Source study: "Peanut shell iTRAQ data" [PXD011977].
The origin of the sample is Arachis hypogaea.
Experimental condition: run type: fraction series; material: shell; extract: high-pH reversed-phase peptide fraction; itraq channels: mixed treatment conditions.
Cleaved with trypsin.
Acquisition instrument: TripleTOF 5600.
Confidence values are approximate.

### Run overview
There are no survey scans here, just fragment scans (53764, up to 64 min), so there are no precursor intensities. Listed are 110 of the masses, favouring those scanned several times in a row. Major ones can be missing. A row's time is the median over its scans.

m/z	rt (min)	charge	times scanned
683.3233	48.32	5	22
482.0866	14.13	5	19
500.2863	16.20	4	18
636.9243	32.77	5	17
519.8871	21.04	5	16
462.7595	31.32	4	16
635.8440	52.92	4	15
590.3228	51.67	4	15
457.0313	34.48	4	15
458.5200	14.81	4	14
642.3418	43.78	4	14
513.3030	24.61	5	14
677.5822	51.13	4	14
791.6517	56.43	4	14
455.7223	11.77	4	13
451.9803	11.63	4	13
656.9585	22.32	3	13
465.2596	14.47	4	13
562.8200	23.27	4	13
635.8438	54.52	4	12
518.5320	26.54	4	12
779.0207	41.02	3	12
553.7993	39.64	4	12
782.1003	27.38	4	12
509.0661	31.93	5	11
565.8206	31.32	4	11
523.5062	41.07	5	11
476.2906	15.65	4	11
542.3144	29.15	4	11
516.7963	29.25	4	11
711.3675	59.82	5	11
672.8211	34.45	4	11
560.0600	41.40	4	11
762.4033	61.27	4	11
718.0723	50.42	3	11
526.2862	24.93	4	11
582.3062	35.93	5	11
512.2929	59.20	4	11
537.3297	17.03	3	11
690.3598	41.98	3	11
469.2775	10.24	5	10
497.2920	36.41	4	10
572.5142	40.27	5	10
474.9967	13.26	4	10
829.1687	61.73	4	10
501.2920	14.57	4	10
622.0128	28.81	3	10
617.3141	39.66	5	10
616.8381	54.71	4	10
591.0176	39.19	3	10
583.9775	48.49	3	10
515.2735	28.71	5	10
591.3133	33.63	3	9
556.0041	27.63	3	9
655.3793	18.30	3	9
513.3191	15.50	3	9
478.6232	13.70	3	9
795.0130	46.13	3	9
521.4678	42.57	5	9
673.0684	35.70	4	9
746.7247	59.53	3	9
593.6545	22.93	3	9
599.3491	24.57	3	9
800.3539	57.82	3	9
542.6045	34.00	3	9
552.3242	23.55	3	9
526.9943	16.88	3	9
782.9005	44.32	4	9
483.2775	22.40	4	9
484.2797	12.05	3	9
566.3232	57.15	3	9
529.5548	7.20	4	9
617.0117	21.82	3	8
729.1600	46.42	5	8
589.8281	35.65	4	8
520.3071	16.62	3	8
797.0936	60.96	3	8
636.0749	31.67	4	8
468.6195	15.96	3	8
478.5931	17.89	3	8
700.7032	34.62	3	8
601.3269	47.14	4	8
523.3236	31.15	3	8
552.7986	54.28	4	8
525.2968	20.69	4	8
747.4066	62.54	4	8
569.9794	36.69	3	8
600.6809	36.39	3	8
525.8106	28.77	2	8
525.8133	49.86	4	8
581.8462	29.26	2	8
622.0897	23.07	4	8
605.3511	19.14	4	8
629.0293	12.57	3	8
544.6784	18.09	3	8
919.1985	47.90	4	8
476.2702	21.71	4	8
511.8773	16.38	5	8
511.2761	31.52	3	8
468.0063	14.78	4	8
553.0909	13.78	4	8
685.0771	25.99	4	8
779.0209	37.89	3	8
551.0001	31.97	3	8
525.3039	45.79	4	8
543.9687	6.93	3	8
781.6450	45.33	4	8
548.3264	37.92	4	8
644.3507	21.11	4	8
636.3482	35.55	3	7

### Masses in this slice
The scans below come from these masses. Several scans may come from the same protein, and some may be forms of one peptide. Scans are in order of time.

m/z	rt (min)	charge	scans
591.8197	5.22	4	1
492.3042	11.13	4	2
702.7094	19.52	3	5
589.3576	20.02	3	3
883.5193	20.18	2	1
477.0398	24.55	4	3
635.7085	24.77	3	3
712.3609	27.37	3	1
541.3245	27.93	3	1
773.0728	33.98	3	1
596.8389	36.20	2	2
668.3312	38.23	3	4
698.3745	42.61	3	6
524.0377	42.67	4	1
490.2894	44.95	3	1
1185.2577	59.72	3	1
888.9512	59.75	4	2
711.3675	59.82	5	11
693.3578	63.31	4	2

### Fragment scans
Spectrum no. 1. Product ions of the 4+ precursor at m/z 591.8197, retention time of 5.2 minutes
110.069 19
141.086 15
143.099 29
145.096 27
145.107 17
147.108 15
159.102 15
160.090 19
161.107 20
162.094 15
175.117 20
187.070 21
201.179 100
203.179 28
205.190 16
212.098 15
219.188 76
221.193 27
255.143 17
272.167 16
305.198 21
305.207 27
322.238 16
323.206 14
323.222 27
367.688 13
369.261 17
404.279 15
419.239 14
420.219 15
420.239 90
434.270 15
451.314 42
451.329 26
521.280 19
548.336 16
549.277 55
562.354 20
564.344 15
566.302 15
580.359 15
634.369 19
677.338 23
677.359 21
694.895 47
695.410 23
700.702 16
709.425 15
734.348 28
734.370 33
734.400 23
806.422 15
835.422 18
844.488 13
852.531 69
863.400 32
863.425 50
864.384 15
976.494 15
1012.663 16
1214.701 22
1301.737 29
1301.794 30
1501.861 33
Fragment ions: 451.314 (y1), 1012.663 (y3), 564.344 (y4++), 1214.701 (y5), 1301.737 (y6), 694.895 (y7++), 1501.861 (y8), 420.239 (b1), 549.277 (b2), 677.338 (b3), 734.370 (b4), 863.400 (b5), 976.494 (b6), 521.280 (a2)
Sequence: [iTRAQ8plex]-DEQGELSSSDEK[iTRAQ8plex]K[iTRAQ8plex]
Reliability: 0.98

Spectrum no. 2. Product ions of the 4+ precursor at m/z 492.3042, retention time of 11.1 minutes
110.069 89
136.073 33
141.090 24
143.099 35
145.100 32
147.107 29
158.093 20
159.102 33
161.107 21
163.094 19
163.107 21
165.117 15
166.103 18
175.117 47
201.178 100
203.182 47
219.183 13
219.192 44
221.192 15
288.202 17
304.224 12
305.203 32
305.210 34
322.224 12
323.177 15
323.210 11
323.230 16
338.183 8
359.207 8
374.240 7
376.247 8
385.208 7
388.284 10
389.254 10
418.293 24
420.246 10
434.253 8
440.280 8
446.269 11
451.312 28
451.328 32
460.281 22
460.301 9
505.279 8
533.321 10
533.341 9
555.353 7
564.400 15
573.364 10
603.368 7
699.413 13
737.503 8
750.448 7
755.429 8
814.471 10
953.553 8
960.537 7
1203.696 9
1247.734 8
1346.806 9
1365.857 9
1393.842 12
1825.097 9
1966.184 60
Fragment ions: 175.117 (y1), 288.202 (y2), 460.281 (y4), 573.364 (y5), 737.503 (b1), 158.093 (y1-NH3), 555.353 (y5-H2O), 1247.734 (b5-NH3), 305.210 (intact tag)
Sequence: [iTRAQ8plex]-K[iTRAQ8plex]LREEELATLR
Reliability: 0.90

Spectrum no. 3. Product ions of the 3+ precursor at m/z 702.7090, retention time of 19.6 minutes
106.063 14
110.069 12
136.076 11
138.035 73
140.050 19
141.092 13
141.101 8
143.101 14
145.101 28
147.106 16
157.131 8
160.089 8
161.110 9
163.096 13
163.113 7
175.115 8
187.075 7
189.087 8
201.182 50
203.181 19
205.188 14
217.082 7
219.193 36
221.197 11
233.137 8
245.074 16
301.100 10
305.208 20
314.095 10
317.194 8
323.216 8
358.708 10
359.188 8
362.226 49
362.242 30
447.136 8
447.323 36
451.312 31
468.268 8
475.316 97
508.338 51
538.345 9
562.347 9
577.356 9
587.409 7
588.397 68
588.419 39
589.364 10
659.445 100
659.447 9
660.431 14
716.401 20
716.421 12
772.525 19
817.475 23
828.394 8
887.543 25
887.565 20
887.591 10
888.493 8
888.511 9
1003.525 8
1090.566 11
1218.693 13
Fragment ions: 451.312 (y1), 538.345 (y2), 468.268 (b1), 828.394 (b4), 136.076 (immonium Y)
Sequence: [iTRAQ8plex]-YC[Carbamidomethyl]EANQVQSALSK[iTRAQ8plex]
Reliability: 0.55

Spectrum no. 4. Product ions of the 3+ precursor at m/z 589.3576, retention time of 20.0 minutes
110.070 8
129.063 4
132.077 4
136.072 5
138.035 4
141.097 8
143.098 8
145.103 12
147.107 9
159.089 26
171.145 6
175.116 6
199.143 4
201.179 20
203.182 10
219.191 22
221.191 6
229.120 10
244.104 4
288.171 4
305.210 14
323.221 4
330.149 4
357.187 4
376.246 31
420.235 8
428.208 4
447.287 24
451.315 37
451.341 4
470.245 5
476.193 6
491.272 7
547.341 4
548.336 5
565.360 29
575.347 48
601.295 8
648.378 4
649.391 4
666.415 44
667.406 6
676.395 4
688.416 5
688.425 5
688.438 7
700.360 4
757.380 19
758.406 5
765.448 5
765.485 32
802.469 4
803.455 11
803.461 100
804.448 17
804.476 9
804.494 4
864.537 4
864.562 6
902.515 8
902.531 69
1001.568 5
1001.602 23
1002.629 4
Fragment ions: 451.315 (y1), 565.360 (y2), 666.415 (y3), 765.485 (y4), 864.537 (y5), 376.246 (b1), 447.287 (b2), 575.347 (b3), 688.425 (b4), 803.455 (b5), 902.531 (b6), 1001.602 (b7), 548.336 (y2-NH3), 649.391 (y3-NH3), 547.341 (a3), 199.143 (internal VV), 229.120 (internal LD), 305.210 (intact tag)
Sequence: [iTRAQ8plex]-AAQLDVVVTNK[iTRAQ8plex]
Reliability: 0.99

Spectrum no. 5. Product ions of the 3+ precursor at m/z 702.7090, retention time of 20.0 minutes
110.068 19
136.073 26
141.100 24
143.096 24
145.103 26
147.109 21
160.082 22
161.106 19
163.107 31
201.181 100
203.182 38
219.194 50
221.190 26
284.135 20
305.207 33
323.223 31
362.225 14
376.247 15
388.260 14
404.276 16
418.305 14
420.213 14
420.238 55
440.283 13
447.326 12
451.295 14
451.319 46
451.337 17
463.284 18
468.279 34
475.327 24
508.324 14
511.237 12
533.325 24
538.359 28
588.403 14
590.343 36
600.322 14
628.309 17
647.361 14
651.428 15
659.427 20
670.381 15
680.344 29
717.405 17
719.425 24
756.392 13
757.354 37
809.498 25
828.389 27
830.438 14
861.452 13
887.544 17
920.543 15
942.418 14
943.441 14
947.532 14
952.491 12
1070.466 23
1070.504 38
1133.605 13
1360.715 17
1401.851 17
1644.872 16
Fragment ions: 451.319 (y1), 538.359 (y2), 651.428 (y3), 809.498 (y5), 468.279 (b1), 628.309 (b2), 757.354 (b3), 828.389 (b4), 942.418 (b5), 1070.504 (b6), 920.543 (y6-NH3), 440.283 (a1), 600.322 (a2), 136.073 (immonium Y)
Sequence: [iTRAQ8plex]-YC[Carbamidomethyl]EANQVQSALSK[iTRAQ8plex]
Reliability: 0.99

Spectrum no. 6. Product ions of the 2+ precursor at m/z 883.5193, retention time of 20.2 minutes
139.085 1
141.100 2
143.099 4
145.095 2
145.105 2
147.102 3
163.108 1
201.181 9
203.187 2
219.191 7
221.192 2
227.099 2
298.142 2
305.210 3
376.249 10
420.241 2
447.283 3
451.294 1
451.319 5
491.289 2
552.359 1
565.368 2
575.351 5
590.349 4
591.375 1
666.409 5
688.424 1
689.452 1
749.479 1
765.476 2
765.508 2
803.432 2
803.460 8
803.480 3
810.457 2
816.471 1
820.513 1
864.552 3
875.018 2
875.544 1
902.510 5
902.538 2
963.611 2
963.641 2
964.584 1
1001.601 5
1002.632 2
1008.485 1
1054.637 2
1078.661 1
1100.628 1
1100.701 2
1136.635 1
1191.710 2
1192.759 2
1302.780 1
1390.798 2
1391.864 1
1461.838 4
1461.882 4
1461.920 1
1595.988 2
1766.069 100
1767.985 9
Same neutral mass as scan 4, in a different charge state and at about the same time. The peaks in common include scan 4's b5, b6, b7, y1, y2, y3, y4 and y5.
Fragment ions: 451.319 (y1), 565.368 (y2), 666.409 (y3), 765.476 (y4), 864.552 (y5), 963.611 (y6), 1078.661 (y7), 1191.710 (y8), 1390.798 (y10), 376.249 (b1), 447.283 (b2), 575.351 (b3), 688.424 (b4), 803.460 (b5), 902.538 (b6), 1001.601 (b7), 1302.780 (y9-NH3), 875.018 (precursor-NH3++), 1766.069 (precursor), 305.210 (intact tag)
Sequence: [iTRAQ8plex]-AAQLDVVVTNK[iTRAQ8plex]
Reliability: 0.99

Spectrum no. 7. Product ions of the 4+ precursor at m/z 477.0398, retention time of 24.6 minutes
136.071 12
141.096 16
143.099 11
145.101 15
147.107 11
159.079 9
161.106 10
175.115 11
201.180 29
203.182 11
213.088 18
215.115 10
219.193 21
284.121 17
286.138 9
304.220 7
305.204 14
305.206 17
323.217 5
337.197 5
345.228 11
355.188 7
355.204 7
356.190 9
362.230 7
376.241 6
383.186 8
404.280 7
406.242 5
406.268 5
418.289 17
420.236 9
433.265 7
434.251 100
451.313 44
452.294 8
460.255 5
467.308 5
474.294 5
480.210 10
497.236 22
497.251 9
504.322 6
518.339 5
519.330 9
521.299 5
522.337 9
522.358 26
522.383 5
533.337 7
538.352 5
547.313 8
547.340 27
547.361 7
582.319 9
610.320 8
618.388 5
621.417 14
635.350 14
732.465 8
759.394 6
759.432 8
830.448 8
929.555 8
Fragment ions: 451.313 (y1), 522.358 (y2), 621.417 (y3), 538.352 (y7++), 434.251 (b1), 547.340 (b2), 759.432 (b4), 830.448 (b5), 732.465 (y4-NH3), 406.268 (a1), 284.121 (internal PDA), 286.138 (internal DAV), 356.190 (internal NIQ), 497.236 (internal PDAVN), 610.320 (internal PDAVNI)
Sequence: [iTRAQ8plex]-EIPDAVNIQVAK[iTRAQ8plex]
Reliability: 0.99

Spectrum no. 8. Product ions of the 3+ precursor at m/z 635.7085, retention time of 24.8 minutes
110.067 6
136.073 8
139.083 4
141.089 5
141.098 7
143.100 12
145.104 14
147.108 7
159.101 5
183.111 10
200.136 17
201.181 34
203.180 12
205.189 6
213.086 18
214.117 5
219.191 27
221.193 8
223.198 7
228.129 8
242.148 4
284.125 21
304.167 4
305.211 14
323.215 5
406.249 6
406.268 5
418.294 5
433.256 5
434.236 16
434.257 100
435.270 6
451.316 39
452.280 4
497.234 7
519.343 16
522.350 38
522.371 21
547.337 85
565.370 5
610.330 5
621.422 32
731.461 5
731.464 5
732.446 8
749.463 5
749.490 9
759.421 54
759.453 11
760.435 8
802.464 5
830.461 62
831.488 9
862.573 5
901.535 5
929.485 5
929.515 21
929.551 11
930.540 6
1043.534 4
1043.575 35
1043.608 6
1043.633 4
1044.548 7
The same neutral mass as scan 7, in a different charge state and at about the same time. Recurring here: that scan's b1, b2, b4, b5, y1, y2 and y3.
Fragment ions: 451.316 (y1), 522.350 (y2), 621.422 (y3), 749.490 (y4), 862.573 (y5), 434.257 (b1), 547.337 (b2), 759.421 (b4), 830.461 (b5), 929.515 (b6), 1043.575 (b7), 732.446 (y4-NH3), 406.268 (a1), 519.343 (a2), 802.464 (a5), 901.535 (a6), 213.086 (internal PD), 242.148 (internal IQ), 284.125 (internal PDA), 497.234 (internal PDAVN), 305.211 (intact tag)
Sequence: [iTRAQ8plex]-EIPDAVNIQVAK[iTRAQ8plex]
Reliability: 0.99

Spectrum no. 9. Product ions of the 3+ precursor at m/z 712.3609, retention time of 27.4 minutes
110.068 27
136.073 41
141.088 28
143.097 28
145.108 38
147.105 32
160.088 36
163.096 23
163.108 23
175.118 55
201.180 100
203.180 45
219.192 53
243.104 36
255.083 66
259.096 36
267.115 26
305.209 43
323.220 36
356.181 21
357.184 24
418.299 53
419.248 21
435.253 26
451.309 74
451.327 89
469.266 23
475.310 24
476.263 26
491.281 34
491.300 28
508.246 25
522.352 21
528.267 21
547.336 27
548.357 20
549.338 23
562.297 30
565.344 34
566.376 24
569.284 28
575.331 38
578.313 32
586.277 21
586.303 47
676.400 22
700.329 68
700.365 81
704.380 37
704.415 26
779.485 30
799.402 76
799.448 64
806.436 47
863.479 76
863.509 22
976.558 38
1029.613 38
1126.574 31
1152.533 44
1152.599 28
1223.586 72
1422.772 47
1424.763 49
Fragment ions: 175.118 (y1), 586.303 (y5), 700.329 (y6), 799.402 (y7), 491.300 (b1), 578.313 (b2), 806.436 (b4), 1152.533 (b8), 1223.586 (b9), 305.209 (intact tag)
Sequence: [iTRAQ8plex]-WSIDGSSDAIVNPANER
Reliability: 0.99

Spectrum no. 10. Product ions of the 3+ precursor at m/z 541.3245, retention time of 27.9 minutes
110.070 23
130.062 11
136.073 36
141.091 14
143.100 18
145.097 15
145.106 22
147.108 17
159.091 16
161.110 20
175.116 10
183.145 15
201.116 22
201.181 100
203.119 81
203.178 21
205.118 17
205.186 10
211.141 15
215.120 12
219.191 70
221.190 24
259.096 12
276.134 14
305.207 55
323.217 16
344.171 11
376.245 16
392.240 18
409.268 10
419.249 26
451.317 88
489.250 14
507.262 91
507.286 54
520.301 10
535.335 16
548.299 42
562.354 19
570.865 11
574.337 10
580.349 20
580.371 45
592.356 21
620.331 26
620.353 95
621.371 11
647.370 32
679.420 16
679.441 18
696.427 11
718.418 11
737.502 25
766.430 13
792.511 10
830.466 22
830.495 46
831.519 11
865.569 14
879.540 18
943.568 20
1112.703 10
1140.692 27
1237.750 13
Fragment ions: 451.317 (y1), 580.371 (y2), 679.420 (y3), 792.511 (y4), 392.240 (b1), 507.262 (b2), 620.353 (b3), 830.495 (b5), 943.568 (b6), 562.354 (y2-H2O), 592.356 (a3), 535.335 (precursor-H2O+++)
Sequence: [iTRAQ8plex]-SDLPLLVEK[iTRAQ8plex]
Reliability: 0.99

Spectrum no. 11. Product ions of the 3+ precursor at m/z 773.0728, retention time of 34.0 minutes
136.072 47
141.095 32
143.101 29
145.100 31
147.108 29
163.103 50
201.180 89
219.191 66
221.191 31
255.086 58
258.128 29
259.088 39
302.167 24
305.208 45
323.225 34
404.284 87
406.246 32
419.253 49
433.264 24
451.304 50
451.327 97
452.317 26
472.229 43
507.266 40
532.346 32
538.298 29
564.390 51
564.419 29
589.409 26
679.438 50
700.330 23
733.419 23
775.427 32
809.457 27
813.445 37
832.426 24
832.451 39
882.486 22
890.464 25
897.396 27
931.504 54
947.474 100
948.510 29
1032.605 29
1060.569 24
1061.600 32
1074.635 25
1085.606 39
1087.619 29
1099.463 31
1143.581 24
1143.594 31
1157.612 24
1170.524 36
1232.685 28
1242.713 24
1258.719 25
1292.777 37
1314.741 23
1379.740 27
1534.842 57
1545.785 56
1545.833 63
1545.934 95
Fragment ions: 451.327 (y1), 679.438 (y3), 1085.606 (y6), 404.284 (b1), 532.346 (b3), 775.427 (b5), 890.464 (b6), 947.474 (b7), 1060.569 (b8), 1379.740 (b11), 1143.594 (b9-H2O)
Sequence: [iTRAQ8plex]-VAGNEDGITAFQMDIK[iTRAQ8plex]
Reliability: 0.99

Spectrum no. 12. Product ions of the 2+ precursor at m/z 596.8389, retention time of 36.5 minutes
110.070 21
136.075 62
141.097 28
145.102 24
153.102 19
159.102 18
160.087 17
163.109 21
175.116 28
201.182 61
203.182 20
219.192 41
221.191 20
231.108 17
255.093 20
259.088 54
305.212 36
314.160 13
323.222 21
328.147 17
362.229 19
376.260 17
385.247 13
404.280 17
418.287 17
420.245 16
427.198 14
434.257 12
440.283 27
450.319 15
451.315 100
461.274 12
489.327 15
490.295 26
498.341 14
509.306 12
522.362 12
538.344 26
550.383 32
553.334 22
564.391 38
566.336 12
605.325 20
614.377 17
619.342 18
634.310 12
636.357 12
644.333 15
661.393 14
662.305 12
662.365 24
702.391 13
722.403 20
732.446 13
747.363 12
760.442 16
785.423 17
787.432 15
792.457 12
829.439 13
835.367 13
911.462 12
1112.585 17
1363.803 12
Fragment ions: -
Sequence: not identified

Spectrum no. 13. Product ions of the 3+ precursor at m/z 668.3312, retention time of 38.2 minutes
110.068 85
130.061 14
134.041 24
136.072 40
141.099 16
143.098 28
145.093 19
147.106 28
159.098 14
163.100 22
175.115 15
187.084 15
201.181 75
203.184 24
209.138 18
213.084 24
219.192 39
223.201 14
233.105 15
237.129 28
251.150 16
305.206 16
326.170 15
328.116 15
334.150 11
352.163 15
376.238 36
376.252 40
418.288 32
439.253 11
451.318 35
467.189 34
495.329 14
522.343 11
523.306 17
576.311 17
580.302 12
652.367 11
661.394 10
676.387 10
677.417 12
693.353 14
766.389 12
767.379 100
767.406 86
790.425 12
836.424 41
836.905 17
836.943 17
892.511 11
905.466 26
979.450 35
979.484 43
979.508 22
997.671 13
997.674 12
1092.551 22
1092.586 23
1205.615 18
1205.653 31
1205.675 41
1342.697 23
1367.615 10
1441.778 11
Fragment ions: 376.252 (b1), 652.367 (b3), 767.379 (b4), 979.484 (b6), 1092.551 (b7), 1205.653 (b8), 1342.697 (b9), 1441.778 (b10), 836.424 (b12++), 495.329 (a2), 328.116 (internal DPD), 352.163 (internal HVD), 467.189 (internal HVDD)
Sequence: [iTRAQ8plex]-AFEDPDIIHVDDVVD
Reliability: 0.99

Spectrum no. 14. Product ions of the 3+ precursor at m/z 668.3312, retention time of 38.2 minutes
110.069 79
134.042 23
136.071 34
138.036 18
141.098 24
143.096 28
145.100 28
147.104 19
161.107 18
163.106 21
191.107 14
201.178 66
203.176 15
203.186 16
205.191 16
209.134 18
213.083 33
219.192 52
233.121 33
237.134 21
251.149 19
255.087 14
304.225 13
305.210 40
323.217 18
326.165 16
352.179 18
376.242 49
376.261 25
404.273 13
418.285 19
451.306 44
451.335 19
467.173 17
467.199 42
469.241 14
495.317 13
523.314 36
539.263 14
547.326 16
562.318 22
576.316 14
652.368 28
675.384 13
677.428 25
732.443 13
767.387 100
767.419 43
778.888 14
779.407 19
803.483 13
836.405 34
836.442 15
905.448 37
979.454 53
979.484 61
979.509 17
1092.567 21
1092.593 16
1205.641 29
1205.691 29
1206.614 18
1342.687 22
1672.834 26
The same precursor as scan 13 and at about the same time. The peaks in common include that scan's b1, b3, b4, b7, b8, b9 and b12++.
Fragment ions: 134.042 (y1), 376.242 (b1), 523.314 (b2), 652.368 (b3), 767.387 (b4), 979.454 (b6), 1092.567 (b7), 1205.641 (b8), 1342.687 (b9), 778.888 (b11++), 836.405 (b12++), 495.317 (a2), 110.069 (immonium H), 305.210 (intact tag)
Sequence: [iTRAQ8plex]-AFEDPDIIHVDDVVD
Reliability: 0.99

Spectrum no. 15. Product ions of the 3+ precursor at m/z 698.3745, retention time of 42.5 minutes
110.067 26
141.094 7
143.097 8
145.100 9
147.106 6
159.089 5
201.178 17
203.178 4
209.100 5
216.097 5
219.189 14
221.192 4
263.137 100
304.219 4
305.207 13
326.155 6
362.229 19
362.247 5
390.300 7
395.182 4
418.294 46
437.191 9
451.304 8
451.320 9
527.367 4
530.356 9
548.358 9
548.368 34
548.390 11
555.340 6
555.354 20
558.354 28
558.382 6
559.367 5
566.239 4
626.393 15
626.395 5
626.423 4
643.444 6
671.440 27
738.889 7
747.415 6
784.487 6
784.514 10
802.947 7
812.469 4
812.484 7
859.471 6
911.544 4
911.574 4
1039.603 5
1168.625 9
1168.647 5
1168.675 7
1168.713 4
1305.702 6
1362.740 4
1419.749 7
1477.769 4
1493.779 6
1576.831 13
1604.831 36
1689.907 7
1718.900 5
Fragment ions: 263.137 (y2), 418.294 (b1), 555.354 (b2), 626.393 (b3), 812.469 (b4), 911.544 (b5), 1039.603 (b6), 1168.647 (b7), 1305.702 (b8), 1362.740 (b9), 1419.749 (b10), 738.889 (b11++), 1604.831 (b12), 859.471 (b13++), 390.300 (a1), 527.367 (a2), 1576.831 (a12), 395.182 (internal HAW), 159.089 (immonium W)
Sequence: [iTRAQ8plex]-IHAWVQEHGGGQIIPF
Reliability: 0.99

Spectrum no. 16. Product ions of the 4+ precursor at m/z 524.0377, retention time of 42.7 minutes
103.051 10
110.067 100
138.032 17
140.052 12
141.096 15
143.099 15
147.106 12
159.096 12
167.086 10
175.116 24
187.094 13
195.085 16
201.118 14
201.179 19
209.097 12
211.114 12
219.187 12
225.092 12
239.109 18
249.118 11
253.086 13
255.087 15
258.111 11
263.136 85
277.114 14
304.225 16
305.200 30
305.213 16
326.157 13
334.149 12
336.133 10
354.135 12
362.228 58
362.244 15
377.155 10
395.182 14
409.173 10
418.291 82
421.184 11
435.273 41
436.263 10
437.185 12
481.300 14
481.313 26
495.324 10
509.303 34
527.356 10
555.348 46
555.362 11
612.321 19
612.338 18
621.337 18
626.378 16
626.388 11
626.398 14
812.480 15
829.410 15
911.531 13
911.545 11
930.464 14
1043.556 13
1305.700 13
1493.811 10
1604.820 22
Same neutral mass as scan 15, in a different charge state and at about the same time. Shared peaks include scan 15's b1, b2, b3, b4, b5, b8, b12 and y2.
Fragment ions: 263.136 (y2), 418.291 (b1), 555.362 (b2), 626.388 (b3), 812.480 (b4), 911.545 (b5), 1305.700 (b8), 1604.820 (b12), 829.410 (y15-H2O++), 527.356 (a2), 395.182 (internal HAW), 305.213 (intact tag)
Sequence: [iTRAQ8plex]-IHAWVQEHGGGQIIPF
Reliability: 0.99

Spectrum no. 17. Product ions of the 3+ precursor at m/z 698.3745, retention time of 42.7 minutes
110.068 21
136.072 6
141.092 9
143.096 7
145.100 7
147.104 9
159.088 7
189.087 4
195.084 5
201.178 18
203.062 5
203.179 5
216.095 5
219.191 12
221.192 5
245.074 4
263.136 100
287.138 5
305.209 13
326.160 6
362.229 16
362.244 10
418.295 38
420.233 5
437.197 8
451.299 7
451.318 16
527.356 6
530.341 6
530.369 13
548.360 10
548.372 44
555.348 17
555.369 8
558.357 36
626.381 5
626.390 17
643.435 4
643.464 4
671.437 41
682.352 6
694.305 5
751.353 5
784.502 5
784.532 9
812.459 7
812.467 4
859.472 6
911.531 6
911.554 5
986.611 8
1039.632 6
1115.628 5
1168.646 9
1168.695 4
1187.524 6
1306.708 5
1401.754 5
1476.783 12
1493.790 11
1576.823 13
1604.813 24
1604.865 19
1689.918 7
Same precursor as scan 15 and at about the same time. Shared peaks include that scan's b2, b3, b4, b5, b7, b12, b13++ and y2.
Fragment ions: 263.136 (y2), 418.295 (b1), 555.348 (b2), 626.390 (b3), 812.467 (b4), 911.531 (b5), 1168.646 (b7), 1476.783 (b11), 1604.813 (b12), 859.472 (b13++), 1401.754 (b10-H2O), 527.356 (a2), 1576.823 (a12), 159.088 (immonium W), 305.209 (intact tag)
Sequence: [iTRAQ8plex]-IHAWVQEHGGGQIIPF
Reliability: 0.99

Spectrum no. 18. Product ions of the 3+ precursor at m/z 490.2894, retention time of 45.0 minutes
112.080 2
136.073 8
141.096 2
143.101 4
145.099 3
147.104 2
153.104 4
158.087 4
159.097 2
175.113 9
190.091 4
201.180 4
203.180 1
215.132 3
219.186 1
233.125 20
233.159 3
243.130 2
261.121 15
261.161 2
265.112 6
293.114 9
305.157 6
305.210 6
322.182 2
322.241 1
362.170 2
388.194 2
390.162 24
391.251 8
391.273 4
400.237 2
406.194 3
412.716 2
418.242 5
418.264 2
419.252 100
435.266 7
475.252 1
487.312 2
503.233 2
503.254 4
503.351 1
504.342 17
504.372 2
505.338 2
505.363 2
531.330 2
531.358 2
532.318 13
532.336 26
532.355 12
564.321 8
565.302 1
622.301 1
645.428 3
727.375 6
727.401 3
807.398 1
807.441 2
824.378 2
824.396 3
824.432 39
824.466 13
Fragment ions: 322.182 (y2), 435.266 (y3), 564.321 (y4), 727.375 (y5), 824.432 (y6), 412.716 (y6++), 419.252 (b1), 532.336 (b2), 645.428 (b3), 305.157 (y2-NH3), 418.242 (y3-NH3), 807.398 (y6-NH3), 391.251 (a1), 504.342 (a2), 233.125 (internal PY-CO), 261.121 (internal PY), 293.114 (internal YE), 390.162 (internal PYE), 406.194 (internal YEL), 136.073 (immonium Y), 305.210 (intact tag)
Sequence: [iTRAQ8plex]-NLIPYELFR
Reliability: 0.99

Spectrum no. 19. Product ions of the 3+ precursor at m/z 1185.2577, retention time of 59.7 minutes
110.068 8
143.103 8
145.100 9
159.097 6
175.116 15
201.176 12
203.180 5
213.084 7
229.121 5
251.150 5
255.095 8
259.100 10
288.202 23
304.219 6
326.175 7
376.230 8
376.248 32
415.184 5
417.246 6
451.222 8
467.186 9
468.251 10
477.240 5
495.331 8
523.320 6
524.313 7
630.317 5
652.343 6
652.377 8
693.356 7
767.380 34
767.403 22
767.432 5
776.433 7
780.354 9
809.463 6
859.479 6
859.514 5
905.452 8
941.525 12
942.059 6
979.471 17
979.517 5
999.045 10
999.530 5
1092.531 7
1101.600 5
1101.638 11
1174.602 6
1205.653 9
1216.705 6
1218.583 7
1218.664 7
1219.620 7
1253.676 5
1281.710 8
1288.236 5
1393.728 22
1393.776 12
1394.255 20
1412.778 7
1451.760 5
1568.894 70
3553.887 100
Fragment ions: 175.116 (y1), 288.202 (y2), 417.246 (y3), 859.479 (y7), 1101.600 (y9), 1568.894 (y13), 941.525 (y16++), 999.045 (y17++), 1174.602 (y20++), 1393.728 (y24++), 376.248 (b1), 523.320 (b2), 767.380 (b4), 979.471 (b6), 1092.531 (b7), 1205.653 (b8), 630.317 (y5-NH3), 776.433 (y13-NH3++), 495.331 (a2), 251.150 (internal IH), 467.186 (internal HVDD), 468.251 (internal DPVR)
Sequence: [iTRAQ8plex]-AFEDPDIIHVDDVVDPVRDLEVITEELR with an M+1 precursor
Reliability: 0.40

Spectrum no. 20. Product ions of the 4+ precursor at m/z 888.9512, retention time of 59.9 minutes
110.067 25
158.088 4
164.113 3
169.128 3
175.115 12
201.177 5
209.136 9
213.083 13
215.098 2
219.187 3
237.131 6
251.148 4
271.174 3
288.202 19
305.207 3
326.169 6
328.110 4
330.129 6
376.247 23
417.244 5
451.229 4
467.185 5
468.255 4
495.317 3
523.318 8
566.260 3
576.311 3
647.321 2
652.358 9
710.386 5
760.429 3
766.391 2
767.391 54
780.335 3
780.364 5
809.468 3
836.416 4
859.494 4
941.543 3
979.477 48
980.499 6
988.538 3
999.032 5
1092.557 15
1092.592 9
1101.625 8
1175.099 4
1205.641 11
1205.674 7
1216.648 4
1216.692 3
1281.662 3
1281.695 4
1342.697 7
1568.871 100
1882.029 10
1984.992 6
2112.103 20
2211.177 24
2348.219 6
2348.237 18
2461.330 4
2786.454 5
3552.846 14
Relative to scan 13, this peptide measures about 1549.80 Da heavier. Recurring here: scan 13's b1, b3, b4, b6, b7, b8, b9 and b12++.
Fragment ions: 288.202 (y2), 417.244 (y3), 760.429 (y6), 859.494 (y7), 988.538 (y8), 1101.625 (y9), 1216.648 (y10), 1568.871 (y13), 1882.029 (y16), 999.032 (y17++), 2112.103 (y18), 2211.177 (y19), 2348.219 (y20), 2461.330 (y21), 2786.454 (y24), 376.247 (b1), 523.318 (b2), 652.358 (b3), 767.391 (b4), 979.477 (b6), 1092.557 (b7), 1205.641 (b8), 1342.697 (b9), 836.416 (b12++), 1984.992 (b15), 271.174 (y2-NH3), 495.317 (a2), 3552.846 (precursor), 330.129 (internal VDD), 468.255 (internal DPVR), 710.386 (internal PVRDLE)
Sequence: [iTRAQ8plex]-AFEDPDIIHVDDVVDPVRDLEVITEELR
Reliability: 0.99

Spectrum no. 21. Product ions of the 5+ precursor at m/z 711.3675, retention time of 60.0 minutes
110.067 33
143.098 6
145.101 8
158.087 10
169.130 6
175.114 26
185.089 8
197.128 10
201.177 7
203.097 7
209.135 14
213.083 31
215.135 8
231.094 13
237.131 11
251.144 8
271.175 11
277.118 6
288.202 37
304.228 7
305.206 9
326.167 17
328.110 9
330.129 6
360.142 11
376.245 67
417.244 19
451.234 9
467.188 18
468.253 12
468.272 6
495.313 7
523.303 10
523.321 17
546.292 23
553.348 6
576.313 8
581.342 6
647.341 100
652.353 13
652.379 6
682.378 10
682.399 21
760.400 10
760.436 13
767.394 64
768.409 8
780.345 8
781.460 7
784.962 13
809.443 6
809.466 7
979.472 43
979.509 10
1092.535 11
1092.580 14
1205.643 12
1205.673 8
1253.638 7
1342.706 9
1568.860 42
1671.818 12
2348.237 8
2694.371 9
Same neutral mass as scan 20, in a different charge state and at about the same time. The peaks in common include that scan's b6, b7, b8, b9, y2, y3, y13 and y20.
Fragment ions: 288.202 (y2), 417.244 (y3), 546.292 (y4), 647.341 (y5), 1568.860 (y13), 2348.237 (y20), 376.245 (b1), 523.321 (b2), 652.353 (b3), 767.394 (b4), 979.472 (b6), 1092.535 (b7), 1205.643 (b8), 1342.706 (b9), 1671.818 (b12), 2694.371 (b21), 271.175 (y2-NH3), 197.128 (internal PV), 277.118 (internal FE), 330.129 (internal VDD), 360.142 (internal TEE), 467.188 (internal HVDD), 576.313 (internal PDIIH), 581.342 (internal PVRDL)
Sequence: [iTRAQ8plex]-AFEDPDIIHVDDVVDPVRDLEVITEELR
Reliability: 0.99

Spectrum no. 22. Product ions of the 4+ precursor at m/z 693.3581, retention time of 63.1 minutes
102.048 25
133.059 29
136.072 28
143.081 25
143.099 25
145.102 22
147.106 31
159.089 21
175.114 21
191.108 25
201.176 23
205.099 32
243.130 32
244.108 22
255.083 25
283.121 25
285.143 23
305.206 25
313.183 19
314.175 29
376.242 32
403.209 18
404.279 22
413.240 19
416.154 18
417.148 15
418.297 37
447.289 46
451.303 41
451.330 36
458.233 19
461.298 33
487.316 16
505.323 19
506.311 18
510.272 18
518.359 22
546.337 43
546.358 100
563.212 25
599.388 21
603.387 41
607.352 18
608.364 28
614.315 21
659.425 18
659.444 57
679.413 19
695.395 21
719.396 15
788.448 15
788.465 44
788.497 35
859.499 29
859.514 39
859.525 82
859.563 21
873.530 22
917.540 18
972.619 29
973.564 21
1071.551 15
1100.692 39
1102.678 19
Fragment ions: 133.059 (y2), 447.289 (b2), 546.358 (b3), 659.444 (b4), 788.497 (b5), 859.514 (b6), 972.619 (b7), 518.359 (a3), 314.175 (internal IEA), 413.240 (internal AVIE)
Sequence: [iTRAQ8plex]-AAVIEALQLFNGNEEQAAGFLFGG
Reliability: 0.90

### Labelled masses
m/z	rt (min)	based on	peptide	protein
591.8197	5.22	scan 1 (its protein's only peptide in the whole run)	[iTRAQ8plex]-DEQGELSSSDEK[iTRAQ8plex]K[iTRAQ8plex]	Uncharacterized protein (A0A444WU83) (rests on one peptide)
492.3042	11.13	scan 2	[iTRAQ8plex]-K[iTRAQ8plex]LREEELATLR	Lipoxygenase (A0A445BFL9)
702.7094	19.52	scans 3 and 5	[iTRAQ8plex]-YC[Carbamidomethyl]EANQVQSALSK[iTRAQ8plex]	Obg-like ATPase 1 (A0A444ZDX5)
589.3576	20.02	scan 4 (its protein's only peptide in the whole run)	[iTRAQ8plex]-AAQLDVVVTNK[iTRAQ8plex]	60S ribosomal protein L32-1 (A0A445AAX9) (rests on one peptide)
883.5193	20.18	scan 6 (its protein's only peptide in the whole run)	[iTRAQ8plex]-AAQLDVVVTNK[iTRAQ8plex]	60S ribosomal protein L32-1 (A0A445AAX9) (rests on one peptide)
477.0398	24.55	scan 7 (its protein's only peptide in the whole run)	[iTRAQ8plex]-EIPDAVNIQVAK[iTRAQ8plex]	Ribokinase (A0A444Y2Z5) (rests on one peptide)
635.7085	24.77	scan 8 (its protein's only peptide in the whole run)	[iTRAQ8plex]-EIPDAVNIQVAK[iTRAQ8plex]	Ribokinase (A0A444Y2Z5) (rests on one peptide)
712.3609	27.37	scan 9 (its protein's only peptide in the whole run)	[iTRAQ8plex]-WSIDGSSDAIVNPANER	Macro domain-containing protein (A0A445B5R3) (rests on one peptide)
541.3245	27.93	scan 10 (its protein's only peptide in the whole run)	[iTRAQ8plex]-SDLPLLVEK[iTRAQ8plex]	alcohol dehydrogenase (A0A445D485) (rests on one peptide)
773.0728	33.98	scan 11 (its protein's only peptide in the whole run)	[iTRAQ8plex]-VAGNEDGITAFQMDIK[iTRAQ8plex]	polyribonucleotide nucleotidyltransferase (A0A445CS80) (rests on one peptide)
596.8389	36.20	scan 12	unassigned	-
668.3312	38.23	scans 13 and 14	[iTRAQ8plex]-AFEDPDIIHVDDVVD	Obg-like ATPase 1 (A0A444ZDX5)
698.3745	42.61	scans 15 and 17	[iTRAQ8plex]-IHAWVQEHGGGQIIPF	Obg-like ATPase 1 (A0A444ZDX5)
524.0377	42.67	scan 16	[iTRAQ8plex]-IHAWVQEHGGGQIIPF	Obg-like ATPase 1 (A0A444ZDX5)
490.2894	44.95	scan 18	[iTRAQ8plex]-NLIPYELFR	Lipoxygenase (A0A445BFL9)
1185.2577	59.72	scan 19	[iTRAQ8plex]-AFEDPDIIHVDDVVDPVRDLEVITEELR with an M+1 precursor (only a guess)	Obg-like ATPase 1 (A0A444ZDX5), if the peptide is right
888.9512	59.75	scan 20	[iTRAQ8plex]-AFEDPDIIHVDDVVDPVRDLEVITEELR	Obg-like ATPase 1 (A0A444ZDX5)
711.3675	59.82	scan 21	[iTRAQ8plex]-AFEDPDIIHVDDVVDPVRDLEVITEELR	Obg-like ATPase 1 (A0A444ZDX5)
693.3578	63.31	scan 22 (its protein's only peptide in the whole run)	[iTRAQ8plex]-AAVIEALQLFNGNEEQAAGFLFGG	DNA damage-inducible protein 1 (A0A445AN92) (rests on one peptide)

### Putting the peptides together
- Scans 2 and 18: 2 peptides of Lipoxygenase (Ahy_A09g042344, A0A445BFL9). These scans cover residues 179-189 and 331-339 of its 871 residues.
- Scans 5, 13, 14, 15, 16, 17, 20 and 21: 4 peptides of Obg-like ATPase 1 (Ahy_B04g069871, A0A444ZDX5). These scans cover residues 128-155, 247-262 and 281-293 of its 394 residues. Scans 3 and 19 may belong here too.